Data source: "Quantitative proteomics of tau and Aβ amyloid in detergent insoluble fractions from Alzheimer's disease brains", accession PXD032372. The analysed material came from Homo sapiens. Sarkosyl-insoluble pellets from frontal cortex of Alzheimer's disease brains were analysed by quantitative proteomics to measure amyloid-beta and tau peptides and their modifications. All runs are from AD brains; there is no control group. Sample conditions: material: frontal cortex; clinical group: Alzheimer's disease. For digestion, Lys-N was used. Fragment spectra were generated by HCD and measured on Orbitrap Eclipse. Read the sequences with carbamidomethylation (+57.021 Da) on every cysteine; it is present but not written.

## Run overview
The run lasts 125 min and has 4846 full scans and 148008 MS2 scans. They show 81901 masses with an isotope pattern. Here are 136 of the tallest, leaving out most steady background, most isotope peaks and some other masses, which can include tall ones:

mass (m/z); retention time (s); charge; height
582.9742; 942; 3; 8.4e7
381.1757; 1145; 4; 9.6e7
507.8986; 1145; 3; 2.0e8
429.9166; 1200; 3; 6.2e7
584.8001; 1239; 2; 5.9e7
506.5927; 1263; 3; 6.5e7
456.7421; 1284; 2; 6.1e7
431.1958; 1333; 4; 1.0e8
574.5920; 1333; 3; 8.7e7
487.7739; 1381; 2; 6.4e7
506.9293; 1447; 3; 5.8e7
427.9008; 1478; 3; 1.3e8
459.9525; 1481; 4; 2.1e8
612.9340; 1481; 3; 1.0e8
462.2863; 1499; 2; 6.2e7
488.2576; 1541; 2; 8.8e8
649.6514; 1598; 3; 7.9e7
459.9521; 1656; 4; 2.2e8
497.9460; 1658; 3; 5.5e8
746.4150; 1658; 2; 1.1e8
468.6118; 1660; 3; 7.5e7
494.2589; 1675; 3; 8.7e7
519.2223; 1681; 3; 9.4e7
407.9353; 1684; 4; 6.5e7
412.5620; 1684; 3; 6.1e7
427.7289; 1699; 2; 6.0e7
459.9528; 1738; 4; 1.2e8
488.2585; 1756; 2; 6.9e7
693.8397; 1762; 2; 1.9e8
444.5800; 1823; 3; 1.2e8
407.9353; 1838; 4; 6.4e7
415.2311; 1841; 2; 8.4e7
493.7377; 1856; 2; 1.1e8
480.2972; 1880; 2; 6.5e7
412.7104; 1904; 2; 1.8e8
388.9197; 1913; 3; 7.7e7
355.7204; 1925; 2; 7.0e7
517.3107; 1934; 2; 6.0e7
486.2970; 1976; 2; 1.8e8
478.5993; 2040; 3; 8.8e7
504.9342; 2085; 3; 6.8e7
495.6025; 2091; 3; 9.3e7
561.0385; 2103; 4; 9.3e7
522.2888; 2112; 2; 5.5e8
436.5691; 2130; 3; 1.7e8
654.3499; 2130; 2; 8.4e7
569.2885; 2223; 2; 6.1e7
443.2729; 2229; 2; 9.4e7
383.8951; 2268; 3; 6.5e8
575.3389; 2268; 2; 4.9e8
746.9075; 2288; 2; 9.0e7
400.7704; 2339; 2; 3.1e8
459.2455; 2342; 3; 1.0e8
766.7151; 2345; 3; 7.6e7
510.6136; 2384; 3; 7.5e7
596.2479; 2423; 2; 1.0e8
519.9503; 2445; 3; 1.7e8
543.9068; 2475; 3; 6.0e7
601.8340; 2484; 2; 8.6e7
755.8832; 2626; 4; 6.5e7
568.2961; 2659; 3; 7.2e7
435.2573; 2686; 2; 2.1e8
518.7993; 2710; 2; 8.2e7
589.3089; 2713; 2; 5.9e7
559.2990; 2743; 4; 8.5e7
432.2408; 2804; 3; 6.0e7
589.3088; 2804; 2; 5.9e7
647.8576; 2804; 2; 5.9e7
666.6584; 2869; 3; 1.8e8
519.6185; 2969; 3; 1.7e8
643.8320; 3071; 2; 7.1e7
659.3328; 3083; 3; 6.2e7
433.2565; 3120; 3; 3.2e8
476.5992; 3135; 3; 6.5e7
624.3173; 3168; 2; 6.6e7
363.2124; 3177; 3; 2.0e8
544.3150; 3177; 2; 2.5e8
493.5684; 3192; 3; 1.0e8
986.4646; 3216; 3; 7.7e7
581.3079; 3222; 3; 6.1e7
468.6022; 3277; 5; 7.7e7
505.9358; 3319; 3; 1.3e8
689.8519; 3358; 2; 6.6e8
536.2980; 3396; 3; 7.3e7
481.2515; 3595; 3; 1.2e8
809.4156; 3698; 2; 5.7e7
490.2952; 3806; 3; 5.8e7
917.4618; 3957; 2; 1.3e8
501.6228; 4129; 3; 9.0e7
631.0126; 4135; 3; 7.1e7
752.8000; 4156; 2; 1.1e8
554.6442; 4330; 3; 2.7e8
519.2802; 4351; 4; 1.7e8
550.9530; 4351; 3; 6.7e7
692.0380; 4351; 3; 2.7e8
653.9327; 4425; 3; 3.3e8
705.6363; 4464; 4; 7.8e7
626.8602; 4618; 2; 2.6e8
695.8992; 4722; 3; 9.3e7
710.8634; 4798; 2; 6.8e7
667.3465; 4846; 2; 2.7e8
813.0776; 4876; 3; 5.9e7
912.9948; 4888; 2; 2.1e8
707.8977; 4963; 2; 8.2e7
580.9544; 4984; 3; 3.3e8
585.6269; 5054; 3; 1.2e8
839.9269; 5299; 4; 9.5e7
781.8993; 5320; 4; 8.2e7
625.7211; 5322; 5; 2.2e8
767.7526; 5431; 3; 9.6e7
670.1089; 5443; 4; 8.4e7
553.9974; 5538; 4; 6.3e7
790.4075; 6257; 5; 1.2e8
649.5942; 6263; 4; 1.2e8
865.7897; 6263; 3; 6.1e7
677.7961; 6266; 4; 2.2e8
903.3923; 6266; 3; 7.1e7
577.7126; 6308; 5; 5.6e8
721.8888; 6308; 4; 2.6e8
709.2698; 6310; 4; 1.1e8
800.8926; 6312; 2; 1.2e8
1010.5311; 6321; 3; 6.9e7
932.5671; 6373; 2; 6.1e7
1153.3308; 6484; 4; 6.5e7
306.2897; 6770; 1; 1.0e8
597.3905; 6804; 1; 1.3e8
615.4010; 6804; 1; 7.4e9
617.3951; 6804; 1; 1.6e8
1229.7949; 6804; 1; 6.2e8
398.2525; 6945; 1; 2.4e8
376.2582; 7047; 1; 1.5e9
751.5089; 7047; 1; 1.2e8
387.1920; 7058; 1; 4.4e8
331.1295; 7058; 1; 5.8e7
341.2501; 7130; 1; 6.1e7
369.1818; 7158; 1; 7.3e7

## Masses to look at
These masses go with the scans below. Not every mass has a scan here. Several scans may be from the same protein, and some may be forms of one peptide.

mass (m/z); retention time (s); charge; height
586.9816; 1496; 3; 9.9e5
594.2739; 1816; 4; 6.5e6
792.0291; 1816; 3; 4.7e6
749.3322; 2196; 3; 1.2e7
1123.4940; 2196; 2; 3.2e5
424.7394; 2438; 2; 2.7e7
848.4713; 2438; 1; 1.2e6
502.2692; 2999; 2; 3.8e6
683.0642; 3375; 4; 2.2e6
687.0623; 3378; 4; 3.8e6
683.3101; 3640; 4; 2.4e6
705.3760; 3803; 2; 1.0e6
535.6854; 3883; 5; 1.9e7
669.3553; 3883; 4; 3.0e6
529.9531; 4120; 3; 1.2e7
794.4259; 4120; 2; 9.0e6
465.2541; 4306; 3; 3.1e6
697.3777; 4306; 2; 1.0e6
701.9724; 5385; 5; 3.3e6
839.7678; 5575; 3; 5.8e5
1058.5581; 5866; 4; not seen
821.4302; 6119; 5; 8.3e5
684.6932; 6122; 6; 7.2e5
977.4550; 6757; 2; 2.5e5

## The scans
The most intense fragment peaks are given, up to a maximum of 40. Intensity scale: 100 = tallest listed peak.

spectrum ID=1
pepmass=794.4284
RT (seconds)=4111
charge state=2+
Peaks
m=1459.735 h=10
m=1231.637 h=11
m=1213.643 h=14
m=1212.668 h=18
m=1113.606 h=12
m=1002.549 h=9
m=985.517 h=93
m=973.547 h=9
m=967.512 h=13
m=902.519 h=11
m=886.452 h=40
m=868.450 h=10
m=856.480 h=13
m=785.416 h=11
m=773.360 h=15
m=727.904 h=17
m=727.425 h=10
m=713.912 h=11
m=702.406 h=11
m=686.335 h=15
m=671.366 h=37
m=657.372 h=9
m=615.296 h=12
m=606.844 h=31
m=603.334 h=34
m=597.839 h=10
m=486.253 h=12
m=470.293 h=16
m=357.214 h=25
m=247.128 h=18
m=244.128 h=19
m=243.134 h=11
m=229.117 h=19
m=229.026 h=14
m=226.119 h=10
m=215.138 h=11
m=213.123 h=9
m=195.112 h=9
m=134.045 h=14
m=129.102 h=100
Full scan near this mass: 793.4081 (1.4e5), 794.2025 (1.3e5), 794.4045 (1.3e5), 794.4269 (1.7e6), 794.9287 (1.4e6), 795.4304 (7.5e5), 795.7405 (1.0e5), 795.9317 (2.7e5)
Peptide matches:
  KDIEEASLVKVELD - very high, 99%
Fragment annotation: y1 134.045 | internal IE-CO 215.138 | b2-H2O 226.119 | y2-H2O 229.117 | internal IE 243.134 | b2 244.128 | y2 247.128 | b3 357.214 | internal KVEL 470.293 | b4 486.253 | b11-H2O²⁺ 597.839 | y5 603.334 | b11²⁺ 606.844 | b5 615.296 | b12²⁺ 671.366 | b6 686.335 | y6 702.406 | b13²⁺ 727.904 | b7 773.360 | prec-H2O²⁺ 785.416 | b8-H2O 868.450 | b8 886.452 | y8 902.519 | b9-H2O 967.512 | y9 973.547 | b9 985.517 | b10 1113.606 | b11 1212.668 | y11-H2O 1213.643 | y11 1231.637 | y13 1459.735

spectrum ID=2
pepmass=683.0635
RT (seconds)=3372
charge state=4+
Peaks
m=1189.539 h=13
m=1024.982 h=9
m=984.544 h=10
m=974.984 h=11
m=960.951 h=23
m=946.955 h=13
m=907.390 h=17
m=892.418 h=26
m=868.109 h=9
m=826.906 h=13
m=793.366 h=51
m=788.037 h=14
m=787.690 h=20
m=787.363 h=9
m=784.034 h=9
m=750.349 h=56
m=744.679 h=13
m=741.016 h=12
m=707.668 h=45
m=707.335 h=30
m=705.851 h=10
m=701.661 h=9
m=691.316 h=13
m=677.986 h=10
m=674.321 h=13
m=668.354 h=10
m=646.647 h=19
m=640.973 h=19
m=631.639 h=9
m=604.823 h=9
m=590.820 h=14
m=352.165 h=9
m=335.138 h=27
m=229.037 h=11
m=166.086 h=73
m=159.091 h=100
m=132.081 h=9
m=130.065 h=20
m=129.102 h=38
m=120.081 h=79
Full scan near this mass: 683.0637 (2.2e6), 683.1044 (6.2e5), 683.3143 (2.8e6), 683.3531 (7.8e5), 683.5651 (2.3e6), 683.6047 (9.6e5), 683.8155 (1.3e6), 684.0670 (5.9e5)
Peptide matches:
  KEIRSQLESHSDQNMHQAEEWF - very high, 99%
Fragment annotation: imm. F 120.081 | imm. W 159.091 | y1 166.086 | y2 352.165 | b10²⁺ 604.823 | b16³⁺ 640.973 | b12²⁺ 705.851 | b18³⁺ 707.335 | b18³⁺ iso1 707.668 | b19³⁺ 750.349 | b20³⁺ 793.366 | b14²⁺ 826.906 | b15²⁺ 892.418 | b16²⁺ 960.951 | b8 984.544 | b17²⁺ 1024.982 | b20²⁺ 1189.539

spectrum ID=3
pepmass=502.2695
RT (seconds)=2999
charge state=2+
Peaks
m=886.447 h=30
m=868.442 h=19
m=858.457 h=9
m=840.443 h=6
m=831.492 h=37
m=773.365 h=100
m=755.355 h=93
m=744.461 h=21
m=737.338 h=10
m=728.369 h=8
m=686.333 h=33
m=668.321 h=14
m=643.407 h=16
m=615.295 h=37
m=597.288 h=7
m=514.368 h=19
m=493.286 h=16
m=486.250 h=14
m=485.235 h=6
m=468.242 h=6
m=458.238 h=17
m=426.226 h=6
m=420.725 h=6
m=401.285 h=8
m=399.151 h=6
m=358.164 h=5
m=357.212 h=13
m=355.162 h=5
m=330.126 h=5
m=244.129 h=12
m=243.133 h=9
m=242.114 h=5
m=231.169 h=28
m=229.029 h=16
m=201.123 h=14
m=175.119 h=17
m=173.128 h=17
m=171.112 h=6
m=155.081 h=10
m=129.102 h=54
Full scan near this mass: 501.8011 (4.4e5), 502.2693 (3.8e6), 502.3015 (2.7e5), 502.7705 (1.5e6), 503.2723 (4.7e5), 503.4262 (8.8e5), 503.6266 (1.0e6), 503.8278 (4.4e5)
Relative to scan 1, this peptide measures about 584.32 Da lighter. Recurring here: scan 1's b2, b3, b4, b5, b6, b7 and b8.
Peptide matches:
  KDIEEASLV - very high, 99%
Fragment annotation: internal SL-CO 173.128 | internal SL 201.123 | y2 231.169 | internal IE 243.133 | b2 244.129 | internal EEA 330.126 | b3 357.212 | b4-H2O 468.242 | b4 486.250 | b5-H2O 597.288 | b5 615.295 | b6-H2O 668.321 | b6 686.333 | b7-H2O 755.355 | b7 773.365 | a8 858.457 | b8-H2O 868.442 | b8 886.447

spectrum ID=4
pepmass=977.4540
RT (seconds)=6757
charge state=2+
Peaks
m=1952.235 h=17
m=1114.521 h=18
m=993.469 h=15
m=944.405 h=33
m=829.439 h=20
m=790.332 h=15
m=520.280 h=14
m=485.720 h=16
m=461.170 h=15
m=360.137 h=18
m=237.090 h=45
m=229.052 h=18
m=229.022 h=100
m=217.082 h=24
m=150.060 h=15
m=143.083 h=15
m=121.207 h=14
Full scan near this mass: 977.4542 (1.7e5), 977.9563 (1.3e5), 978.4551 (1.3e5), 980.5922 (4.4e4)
Peptide matches:
  SEMEEALTAITEELAVSM - high, 90%
Fragment annotation: y1 150.060 | b2 217.082 | y2 237.090 | internal TEE 360.137 | internal MEEA 461.170 | y5 520.280 | b7 790.332 | b9-H2O 944.405

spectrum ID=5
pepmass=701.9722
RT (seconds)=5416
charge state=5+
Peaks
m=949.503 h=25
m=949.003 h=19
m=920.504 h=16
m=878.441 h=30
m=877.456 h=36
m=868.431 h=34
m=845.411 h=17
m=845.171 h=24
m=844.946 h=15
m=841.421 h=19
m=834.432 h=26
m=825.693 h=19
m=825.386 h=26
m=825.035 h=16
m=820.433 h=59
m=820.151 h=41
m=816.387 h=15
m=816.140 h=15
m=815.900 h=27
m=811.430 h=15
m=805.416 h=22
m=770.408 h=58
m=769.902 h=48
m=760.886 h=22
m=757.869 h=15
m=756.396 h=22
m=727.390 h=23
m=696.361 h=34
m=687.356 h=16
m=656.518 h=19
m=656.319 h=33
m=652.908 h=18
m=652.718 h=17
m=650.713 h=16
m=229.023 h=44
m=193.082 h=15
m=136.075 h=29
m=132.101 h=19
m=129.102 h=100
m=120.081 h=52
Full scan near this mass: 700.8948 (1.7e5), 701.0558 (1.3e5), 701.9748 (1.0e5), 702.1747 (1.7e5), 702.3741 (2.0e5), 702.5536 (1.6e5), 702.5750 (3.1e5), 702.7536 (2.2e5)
Peptide matches:
  KLLEGEETRFSTFAGSITGPLYTHRPPITISS - low, 60%
Fragment annotation: imm. F 120.081 | imm. Y 136.075 | y2 193.082 | b12-H2O²⁺ 687.356 | b12²⁺ 696.361 | b13-H2O²⁺ 760.886 | b13²⁺ 769.902 | b13²⁺ iso1 770.408 | b14²⁺ 805.416 | y15-H2O²⁺ 811.430 | y15²⁺ 820.433 | b16-H2O²⁺ 868.431 | b16²⁺ 877.456 | y17²⁺ 920.504 | y18²⁺ 949.003 | y18²⁺ iso1 949.503

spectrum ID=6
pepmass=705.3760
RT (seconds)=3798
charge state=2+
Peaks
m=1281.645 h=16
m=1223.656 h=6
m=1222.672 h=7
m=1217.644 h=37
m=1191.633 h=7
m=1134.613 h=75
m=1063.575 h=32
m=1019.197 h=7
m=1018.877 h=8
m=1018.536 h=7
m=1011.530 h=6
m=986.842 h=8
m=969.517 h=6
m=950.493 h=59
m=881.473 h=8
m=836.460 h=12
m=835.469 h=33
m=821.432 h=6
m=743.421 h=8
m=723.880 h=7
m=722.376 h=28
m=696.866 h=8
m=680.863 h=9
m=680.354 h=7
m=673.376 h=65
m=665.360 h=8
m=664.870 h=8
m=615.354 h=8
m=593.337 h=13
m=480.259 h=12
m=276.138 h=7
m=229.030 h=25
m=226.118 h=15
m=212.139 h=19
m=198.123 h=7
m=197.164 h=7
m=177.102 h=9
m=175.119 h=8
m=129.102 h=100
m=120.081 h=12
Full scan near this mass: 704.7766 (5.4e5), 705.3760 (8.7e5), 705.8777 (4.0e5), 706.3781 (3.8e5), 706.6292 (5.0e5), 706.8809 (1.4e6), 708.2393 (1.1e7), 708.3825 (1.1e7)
Peptide matches:
  KM[+15.9949]ALDIEIAAYR - very high, 99%
Fragment annotation: y1 175.119 | b2-CH4SO 212.139 | b2 276.138 | y4 480.259 | y5 593.337 | prec-CH4SO²⁺ 673.376 | prec-NH3²⁺ 696.866 | y6 722.376 | y7 835.469 | y8 950.493 | y9 1063.575 | y10 1134.613 | b11-H2O 1217.644 | y11 1281.645

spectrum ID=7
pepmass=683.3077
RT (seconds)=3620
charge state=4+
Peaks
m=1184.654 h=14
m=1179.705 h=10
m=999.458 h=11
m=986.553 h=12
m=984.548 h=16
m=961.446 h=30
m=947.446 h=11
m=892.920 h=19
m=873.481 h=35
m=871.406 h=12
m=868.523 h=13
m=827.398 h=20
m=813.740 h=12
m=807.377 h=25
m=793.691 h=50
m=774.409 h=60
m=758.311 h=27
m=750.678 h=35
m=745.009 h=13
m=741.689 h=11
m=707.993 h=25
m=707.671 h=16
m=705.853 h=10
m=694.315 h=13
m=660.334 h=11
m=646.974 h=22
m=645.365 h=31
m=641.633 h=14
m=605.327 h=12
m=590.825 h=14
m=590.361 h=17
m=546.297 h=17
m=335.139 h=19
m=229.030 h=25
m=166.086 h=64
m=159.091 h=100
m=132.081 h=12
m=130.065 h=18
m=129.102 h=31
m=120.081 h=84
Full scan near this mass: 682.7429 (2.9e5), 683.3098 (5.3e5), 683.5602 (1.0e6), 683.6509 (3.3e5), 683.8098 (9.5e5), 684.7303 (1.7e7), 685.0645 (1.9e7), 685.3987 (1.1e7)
Relative to scan 2, this peptide measures about 0.98 Da heavier. Recurring here: that scan's b8, b12²⁺ and y1. Shifted by that mass, divided by the ion's charge: scan 2's b14²⁺ to 827.398, b15²⁺ to 892.920, b16²⁺ to 961.446, b18³⁺ to 707.671, b19³⁺ to 750.678.
Peptide matches:
  KEIRSQLESHSDQN[+0.9840]MHQAEEWF - moderate, 70%
  KEIRSQLESHSDQ[+0.9840]NMHQAEEWF - very low, 15%
Localization is not certain.
Fragment annotation, taking the likeliest candidate: imm. F 120.081 | imm. W 159.091 | y1 166.086 | b12²⁺ 705.853 | b18³⁺ 707.671 | b19³⁺ 750.678 | b20³⁺ 793.691 | b14²⁺ 827.398 | b15²⁺ 892.920 | b16²⁺ 961.446 | b8 984.548

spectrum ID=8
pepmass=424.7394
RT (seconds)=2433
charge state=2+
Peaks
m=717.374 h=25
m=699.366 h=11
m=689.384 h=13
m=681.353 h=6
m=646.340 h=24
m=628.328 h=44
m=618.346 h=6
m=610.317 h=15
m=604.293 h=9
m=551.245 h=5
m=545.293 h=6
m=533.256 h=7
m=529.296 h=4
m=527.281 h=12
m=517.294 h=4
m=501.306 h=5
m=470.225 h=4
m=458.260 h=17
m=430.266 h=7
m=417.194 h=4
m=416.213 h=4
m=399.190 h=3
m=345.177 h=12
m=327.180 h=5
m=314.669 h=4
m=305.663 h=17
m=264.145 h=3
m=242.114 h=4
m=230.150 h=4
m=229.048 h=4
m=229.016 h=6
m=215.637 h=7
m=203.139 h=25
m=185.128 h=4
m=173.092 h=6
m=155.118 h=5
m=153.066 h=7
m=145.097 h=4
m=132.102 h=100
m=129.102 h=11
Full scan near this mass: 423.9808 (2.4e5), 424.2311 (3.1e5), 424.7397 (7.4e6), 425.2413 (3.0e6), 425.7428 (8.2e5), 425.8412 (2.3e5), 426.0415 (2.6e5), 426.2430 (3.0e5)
Peptide matches:
  KTDISTAL - very high, 99%
Fragment annotation: y1 132.102 | internal TA-CO 145.097 | internal TA 173.092 | y2-H2O 185.128 | y2 203.139 | b2 230.150 | b5-H2O²⁺ 264.145 | b6-H2O²⁺ 314.669 | b3 345.177 | internal TDIS 417.194 | a4 430.266 | b4 458.260 | a5 517.294 | b5-H2O 527.281 | b5 545.293 | a6 618.346 | b6-H2O 628.328 | b6 646.340 | a7 689.384 | b7-H2O 699.366 | b7 717.374

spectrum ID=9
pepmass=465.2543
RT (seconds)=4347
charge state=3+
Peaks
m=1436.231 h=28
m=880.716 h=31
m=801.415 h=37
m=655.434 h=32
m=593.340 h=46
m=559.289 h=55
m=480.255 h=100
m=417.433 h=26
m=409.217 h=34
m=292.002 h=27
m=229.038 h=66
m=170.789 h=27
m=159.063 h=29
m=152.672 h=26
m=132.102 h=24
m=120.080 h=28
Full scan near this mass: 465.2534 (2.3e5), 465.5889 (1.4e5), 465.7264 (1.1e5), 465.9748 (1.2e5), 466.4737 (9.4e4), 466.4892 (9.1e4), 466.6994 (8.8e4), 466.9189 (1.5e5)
Peptide matches:
  KMALDIEIAAYR - high, 90%
Fragment annotation: y3 409.217 | y4 480.255 | b5 559.289 | y5 593.340 | b7 801.415

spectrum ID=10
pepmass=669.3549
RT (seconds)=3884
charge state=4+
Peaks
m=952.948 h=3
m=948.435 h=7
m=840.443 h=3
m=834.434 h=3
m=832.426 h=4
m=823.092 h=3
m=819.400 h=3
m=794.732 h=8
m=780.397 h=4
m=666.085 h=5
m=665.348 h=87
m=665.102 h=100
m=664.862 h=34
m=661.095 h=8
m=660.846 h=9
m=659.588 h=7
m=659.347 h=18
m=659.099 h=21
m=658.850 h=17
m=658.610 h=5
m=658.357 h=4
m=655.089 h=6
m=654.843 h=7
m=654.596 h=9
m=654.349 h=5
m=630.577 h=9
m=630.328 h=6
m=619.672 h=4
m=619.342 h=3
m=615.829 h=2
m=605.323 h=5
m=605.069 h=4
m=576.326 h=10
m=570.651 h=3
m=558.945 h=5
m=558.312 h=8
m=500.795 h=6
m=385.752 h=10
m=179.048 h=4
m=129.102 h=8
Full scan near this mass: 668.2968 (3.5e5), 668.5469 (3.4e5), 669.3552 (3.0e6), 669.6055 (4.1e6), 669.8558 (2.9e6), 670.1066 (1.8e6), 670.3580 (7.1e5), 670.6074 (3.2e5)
Peptide matches:
  KERFEEEARLRDDTEAAIRALR - high, 90%
Fragment annotation: y7²⁺ 385.752 | y9²⁺ 500.795 | y10²⁺ 558.312 | b13³⁺ 558.945 | y15³⁺ 576.326 | y20⁴⁺ 605.069 | y20⁴⁺ iso1 605.323 | y11²⁺ 615.829 | y16³⁺ 619.342 | y16³⁺ iso1 619.672 | prec-H2O⁴⁺ 664.862 | prec-NH3⁴⁺ 665.102 | prec-NH3⁴⁺ iso1 665.348 | b12²⁺ 780.397 | b6 819.400 | b7 948.435 | b15²⁺ 952.948

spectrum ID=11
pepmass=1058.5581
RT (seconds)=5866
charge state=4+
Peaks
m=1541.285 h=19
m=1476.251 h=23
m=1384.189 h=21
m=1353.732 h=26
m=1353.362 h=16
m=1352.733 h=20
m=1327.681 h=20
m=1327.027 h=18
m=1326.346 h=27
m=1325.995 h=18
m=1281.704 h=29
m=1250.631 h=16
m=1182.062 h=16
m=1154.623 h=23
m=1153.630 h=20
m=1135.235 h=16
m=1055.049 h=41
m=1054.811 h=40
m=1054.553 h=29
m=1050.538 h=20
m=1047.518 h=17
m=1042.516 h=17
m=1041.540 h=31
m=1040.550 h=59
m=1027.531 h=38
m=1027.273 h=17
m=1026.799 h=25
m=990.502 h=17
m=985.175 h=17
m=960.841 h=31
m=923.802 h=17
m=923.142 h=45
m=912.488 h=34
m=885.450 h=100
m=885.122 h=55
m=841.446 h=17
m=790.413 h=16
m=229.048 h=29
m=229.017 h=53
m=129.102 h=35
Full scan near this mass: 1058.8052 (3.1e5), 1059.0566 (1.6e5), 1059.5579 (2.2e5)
Peptide matches:
  KKVQSLQDEVAFLRSNHEEEVADLLAQIQASHITVER - low, 60%
Fragment annotation: b2²⁺ 129.102 | y7 841.446 | b23³⁺ 885.122 | b23³⁺ iso1 885.450 | y8 912.488 | y9 1040.550 | y10 1153.630 | y11 1281.704 | y12 1352.733 | y12 iso1 1353.732

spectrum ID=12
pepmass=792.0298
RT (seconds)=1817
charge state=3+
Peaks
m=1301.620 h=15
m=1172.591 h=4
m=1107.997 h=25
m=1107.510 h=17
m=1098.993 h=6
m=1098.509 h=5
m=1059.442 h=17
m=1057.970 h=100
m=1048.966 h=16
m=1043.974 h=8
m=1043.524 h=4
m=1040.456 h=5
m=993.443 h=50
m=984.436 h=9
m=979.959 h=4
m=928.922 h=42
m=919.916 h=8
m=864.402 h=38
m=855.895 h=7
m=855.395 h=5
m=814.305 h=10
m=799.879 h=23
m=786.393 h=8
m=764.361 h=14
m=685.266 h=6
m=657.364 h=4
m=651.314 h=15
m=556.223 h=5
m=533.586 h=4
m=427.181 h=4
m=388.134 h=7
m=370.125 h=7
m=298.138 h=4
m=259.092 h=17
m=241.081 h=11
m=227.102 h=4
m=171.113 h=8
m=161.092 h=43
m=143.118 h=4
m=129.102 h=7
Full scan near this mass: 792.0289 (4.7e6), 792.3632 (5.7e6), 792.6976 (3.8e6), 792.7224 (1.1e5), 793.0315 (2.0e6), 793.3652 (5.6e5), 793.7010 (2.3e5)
Peptide matches:
  KKEAAEEKEEEPEAEEEEVAA - very high, 99%
Fragment annotation: b2²⁺ 129.102 | internal VA-CO 143.118 | y2 161.092 | internal VA 171.113 | internal EP 227.102 | internal EE-H2O 241.081 | internal EE 259.092 | internal PEA 298.138 | internal EEE-H2O 370.125 | internal EEE 388.134 | internal EPEA 427.181 | internal PEAEE 556.223 | b11²⁺ 651.314 | internal PEAEEE 685.266 | b13²⁺ 764.361 | b7 786.393 | b14²⁺ 799.879 | b15-H2O²⁺ 855.395 | b15-NH3²⁺ 855.895 | b15²⁺ 864.402 | b16-H2O²⁺ 919.916 | b16²⁺ 928.922 | b17-H2O²⁺ 984.436 | b17²⁺ 993.443 | b18-H2O²⁺ 1048.966 | b18²⁺ 1057.970 | y19²⁺ 1059.442 | b19-NH3²⁺ 1098.993 | b19²⁺ 1107.510 | b11 1301.620

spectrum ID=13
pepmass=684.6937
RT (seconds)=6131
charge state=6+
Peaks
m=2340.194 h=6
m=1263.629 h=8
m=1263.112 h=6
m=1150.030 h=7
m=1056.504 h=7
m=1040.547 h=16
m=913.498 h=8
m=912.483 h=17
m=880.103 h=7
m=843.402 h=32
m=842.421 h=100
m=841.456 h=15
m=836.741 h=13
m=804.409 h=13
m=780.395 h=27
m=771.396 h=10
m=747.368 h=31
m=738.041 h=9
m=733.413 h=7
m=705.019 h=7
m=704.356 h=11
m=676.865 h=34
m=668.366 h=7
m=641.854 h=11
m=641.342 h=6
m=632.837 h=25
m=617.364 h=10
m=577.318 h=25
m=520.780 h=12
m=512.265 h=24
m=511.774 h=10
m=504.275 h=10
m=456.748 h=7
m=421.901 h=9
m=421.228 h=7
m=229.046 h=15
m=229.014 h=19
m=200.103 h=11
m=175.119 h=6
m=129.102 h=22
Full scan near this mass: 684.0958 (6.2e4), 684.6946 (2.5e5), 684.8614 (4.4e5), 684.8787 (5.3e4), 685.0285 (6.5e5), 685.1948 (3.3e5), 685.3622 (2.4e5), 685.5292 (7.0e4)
Peptide matches:
  KVQSLQDEVAFLRSNHEEEVADLLAQIQASHITVER - high, 90%
Fragment annotation: y1 175.119 | internal AQ 200.103 | y7²⁺ 421.228 | y8²⁺ 456.748 | y4 504.275 | y9-H2O²⁺ 511.774 | y9-NH3²⁺ 512.265 | y9²⁺ 520.780 | y10²⁺ 577.318 | y5 617.364 | y11-NH3²⁺ 632.837 | y11²⁺ 641.342 | y12-NH3²⁺ 668.366 | y12²⁺ 676.865 | b18³⁺ 704.356 | y13²⁺ 733.413 | b19³⁺ 747.368 | b20³⁺ 780.395 | y7 841.456 | b22³⁺ 842.421 | b23³⁺ 880.103 | y8 912.483 | y9 1040.547 | b22²⁺ 1263.112

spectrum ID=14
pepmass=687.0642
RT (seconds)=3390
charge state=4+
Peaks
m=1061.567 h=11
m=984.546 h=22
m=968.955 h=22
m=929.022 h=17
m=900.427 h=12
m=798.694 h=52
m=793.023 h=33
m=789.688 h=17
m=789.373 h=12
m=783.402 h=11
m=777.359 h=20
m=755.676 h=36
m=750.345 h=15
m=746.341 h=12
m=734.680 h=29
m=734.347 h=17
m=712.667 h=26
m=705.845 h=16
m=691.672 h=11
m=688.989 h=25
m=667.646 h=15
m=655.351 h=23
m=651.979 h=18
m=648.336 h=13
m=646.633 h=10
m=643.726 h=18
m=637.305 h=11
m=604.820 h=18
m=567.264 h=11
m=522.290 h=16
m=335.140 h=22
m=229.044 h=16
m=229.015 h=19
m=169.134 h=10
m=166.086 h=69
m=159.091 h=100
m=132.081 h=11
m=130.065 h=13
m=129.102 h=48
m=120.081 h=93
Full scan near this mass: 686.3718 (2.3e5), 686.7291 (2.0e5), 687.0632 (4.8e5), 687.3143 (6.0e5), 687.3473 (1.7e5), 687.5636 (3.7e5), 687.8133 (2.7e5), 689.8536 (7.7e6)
Relative to scan 2, this peptide measures about 16.00 Da heavier. Recurring here: scan 2's b8, b10²⁺, b12²⁺ and y1. Moved by the same mass, divided by the ion's charge: scan 2's b15²⁺ to 900.427, b16²⁺ to 968.955, b18³⁺ to 712.667, b19³⁺ to 755.676, b20³⁺ to 798.694.
Peptide matches:
  KEIRSQLESHSDQNM[+15.9949]HQAEEWF - very high, 99%
Fragment annotation: imm. F 120.081 | imm. W 159.091 | y1 166.086 | b10²⁺ 604.820 | b11²⁺ 648.336 | b17³⁺ 688.989 | b12²⁺ 705.845 | b18³⁺ 712.667 | b19³⁺ 755.676 | b20³⁺ 798.694 | b15²⁺ 900.427 | b16²⁺ 968.955 | b8 984.546

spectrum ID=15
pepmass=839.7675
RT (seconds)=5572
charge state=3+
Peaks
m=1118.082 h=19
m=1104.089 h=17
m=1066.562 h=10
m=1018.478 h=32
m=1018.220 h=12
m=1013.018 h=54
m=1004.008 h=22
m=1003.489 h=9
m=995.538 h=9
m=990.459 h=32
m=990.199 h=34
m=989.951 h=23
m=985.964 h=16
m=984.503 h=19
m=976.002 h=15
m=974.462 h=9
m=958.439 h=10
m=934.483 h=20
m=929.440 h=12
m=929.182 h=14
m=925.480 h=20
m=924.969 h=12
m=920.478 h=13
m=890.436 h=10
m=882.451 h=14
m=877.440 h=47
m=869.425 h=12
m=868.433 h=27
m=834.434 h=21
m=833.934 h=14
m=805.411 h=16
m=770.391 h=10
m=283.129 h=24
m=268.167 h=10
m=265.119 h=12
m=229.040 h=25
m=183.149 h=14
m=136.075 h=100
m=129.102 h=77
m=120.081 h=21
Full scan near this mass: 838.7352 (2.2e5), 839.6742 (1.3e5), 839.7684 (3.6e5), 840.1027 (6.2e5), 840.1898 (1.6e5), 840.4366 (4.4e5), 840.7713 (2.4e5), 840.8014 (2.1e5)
Peptide matches:
  KLLEGEETRFSTFAGSITGPLYT - high, 90%
Fragment annotation: imm. F 120.081 | imm. Y 136.075 | y2-H2O 265.119 | internal GPL 268.167 | y2 283.129 | b14²⁺ 805.411 | b15²⁺ 833.934 | b15²⁺ iso1 834.434 | b16-H2O²⁺ 868.433 | b16²⁺ 877.440 | b8-H2O 882.451 | b17-H2O²⁺ 924.969 | b17-NH3²⁺ 925.480 | b18-NH3²⁺ 976.002 | b18²⁺ 984.503 | b19-H2O²⁺ 1004.008 | b19²⁺ 1013.018 | b21²⁺ 1118.082

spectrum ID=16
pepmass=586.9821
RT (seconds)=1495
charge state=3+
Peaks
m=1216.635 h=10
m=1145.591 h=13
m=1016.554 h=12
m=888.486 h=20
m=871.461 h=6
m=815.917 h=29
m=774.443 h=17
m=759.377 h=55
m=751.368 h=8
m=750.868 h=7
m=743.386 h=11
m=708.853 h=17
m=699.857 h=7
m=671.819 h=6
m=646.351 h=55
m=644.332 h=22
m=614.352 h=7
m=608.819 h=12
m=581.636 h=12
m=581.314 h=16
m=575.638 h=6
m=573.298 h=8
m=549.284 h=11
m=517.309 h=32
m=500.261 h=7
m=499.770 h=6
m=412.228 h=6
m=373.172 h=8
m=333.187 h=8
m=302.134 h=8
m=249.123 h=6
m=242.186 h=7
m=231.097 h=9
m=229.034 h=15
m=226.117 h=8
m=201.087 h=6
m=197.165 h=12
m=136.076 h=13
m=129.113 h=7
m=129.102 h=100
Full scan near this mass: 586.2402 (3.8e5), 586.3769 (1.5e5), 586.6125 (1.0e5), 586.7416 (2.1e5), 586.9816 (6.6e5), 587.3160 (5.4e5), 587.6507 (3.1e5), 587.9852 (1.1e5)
Peptide matches:
  KLTEAAEQNKEAIRSA - very high, 99%
Fragment annotation: imm. R 129.113 | internal EA 201.087 | internal TE 231.097 | b2 242.186 | internal TEA 302.134 | y3 333.187 | internal TEAA 373.172 | y9-H2O²⁺ 499.770 | y9-NH3²⁺ 500.261 | y5 517.309 | y10²⁺ 573.298 | prec-NH3³⁺ 581.314 | y11²⁺ 608.819 | b6 614.352 | y12²⁺ 644.332 | y6 646.351 | y13-H2O²⁺ 699.857 | y13²⁺ 708.853 | b7 743.386 | y14-NH3²⁺ 750.868 | y14-NH3²⁺ iso1 751.368 | y14²⁺ 759.377 | y7 774.443 | y15²⁺ 815.917 | b8 871.461 | y8 888.486 | y9 1016.554 | y10 1145.591 | y11 1216.635

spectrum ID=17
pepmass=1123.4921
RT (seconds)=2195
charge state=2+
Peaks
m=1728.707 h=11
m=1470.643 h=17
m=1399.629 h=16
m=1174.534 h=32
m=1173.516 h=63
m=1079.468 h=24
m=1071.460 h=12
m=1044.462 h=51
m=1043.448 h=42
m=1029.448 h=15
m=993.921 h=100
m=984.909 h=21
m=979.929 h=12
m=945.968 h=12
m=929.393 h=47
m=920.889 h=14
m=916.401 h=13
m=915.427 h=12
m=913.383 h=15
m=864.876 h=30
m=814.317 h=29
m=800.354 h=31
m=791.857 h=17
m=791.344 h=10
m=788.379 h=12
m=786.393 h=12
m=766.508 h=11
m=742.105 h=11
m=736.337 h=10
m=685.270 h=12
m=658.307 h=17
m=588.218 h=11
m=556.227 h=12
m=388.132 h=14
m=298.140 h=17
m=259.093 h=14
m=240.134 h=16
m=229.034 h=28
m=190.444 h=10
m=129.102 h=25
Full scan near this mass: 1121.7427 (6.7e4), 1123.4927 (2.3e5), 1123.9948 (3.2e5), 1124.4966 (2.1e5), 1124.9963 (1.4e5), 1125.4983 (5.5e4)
Against scan 12, this peptide measures about 128.10 Da lighter. Shifted by that mass, divided by the ion's charge: scan 12's b7 to 658.307 (b6 here), b11 to 1173.516 (b10 here), b15²⁺ to 800.354 (b14²⁺ here), b16²⁺ to 864.876 (b15²⁺ here), b17²⁺ to 929.393 (b16²⁺ here).
Peptide matches:
  KEAAEEKEEEPEAEEEEVAA - very high, 99%
Fragment annotation: b2-H2O 240.134 | internal EE 259.093 | internal PEA 298.140 | internal EEE 388.132 | internal PEAEE 556.227 | b6 658.307 | b7 786.393 | b14-H2O²⁺ 791.344 | b14²⁺ 800.354 | b15²⁺ 864.876 | b8 915.427 | b16-NH3²⁺ 920.889 | b16²⁺ 929.393 | b17-H2O²⁺ 984.909 | b17²⁺ 993.921 | b18²⁺ 1043.448 | b10 1173.516 | b12 1399.629 | b13 1470.643

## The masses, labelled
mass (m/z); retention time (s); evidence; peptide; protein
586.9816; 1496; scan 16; KLTEAAEQNKEAIRSA; NEFM
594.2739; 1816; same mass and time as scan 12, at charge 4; KKEAAEEKEEEPEAEEEEVAA; NEFM
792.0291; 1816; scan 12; KKEAAEEKEEEPEAEEEEVAA; NEFM
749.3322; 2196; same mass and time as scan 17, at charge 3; KEAAEEKEEEPEAEEEEVAA; NEFM
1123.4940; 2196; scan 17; KEAAEEKEEEPEAEEEEVAA; NEFM
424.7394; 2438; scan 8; KTDISTAL; NEFM
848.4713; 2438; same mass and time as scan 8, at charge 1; KTDISTAL; NEFM
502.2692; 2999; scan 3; KDIEEASLV; NEFM
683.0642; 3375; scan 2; KEIRSQLESHSDQNMHQAEEWF; NEFM
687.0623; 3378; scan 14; KEIRSQLESHSDQNM[+15.9949]HQAEEWF; NEFM
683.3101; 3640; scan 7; KEIRSQLESHSDQN[+0.9840]MHQAEEWF (site uncertain); NEFM
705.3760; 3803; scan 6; KM[+15.9949]ALDIEIAAYR; NEFM (or a close relative)
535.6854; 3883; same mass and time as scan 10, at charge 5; KERFEEEARLRDDTEAAIRALR; NEFM
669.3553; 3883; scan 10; KERFEEEARLRDDTEAAIRALR; NEFM
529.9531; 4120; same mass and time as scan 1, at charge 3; KDIEEASLVKVELD; NEFM
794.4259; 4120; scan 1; KDIEEASLVKVELD; NEFM
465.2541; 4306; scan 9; KMALDIEIAAYR; NEFM (or a close relative)
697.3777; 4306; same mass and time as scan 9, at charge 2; KMALDIEIAAYR; NEFM (or a close relative)
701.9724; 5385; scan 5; KLLEGEETRFSTFAGSITGPLYTHRPPITISS (uncertain); NEFM, if the peptide is right
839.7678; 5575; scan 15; KLLEGEETRFSTFAGSITGPLYT; NEFM
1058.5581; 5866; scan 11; KKVQSLQDEVAFLRSNHEEEVADLLAQIQASHITVER (uncertain); NEFM, if the peptide is right
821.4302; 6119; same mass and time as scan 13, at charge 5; KVQSLQDEVAFLRSNHEEEVADLLAQIQASHITVER; NEFM
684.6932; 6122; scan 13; KVQSLQDEVAFLRSNHEEEVADLLAQIQASHITVER; NEFM
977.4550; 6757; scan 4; SEMEEALTAITEELAVSM; NEFM

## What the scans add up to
- Scans 1, 2, 3, 4, 6, 7, 8, 9, 10, 12, 13, 14, 15, 16 and 17: 12 peptides of Neurofilament medium polypeptide (NEFM, P07197). These scans cover residues 186-221, 223-258, 263-292, 298-313, 391-425, 467-484 and 488-508 of its 916 residues. 1 of the peptides could also come from a close relative. Scans 5 and 11 may belong here too.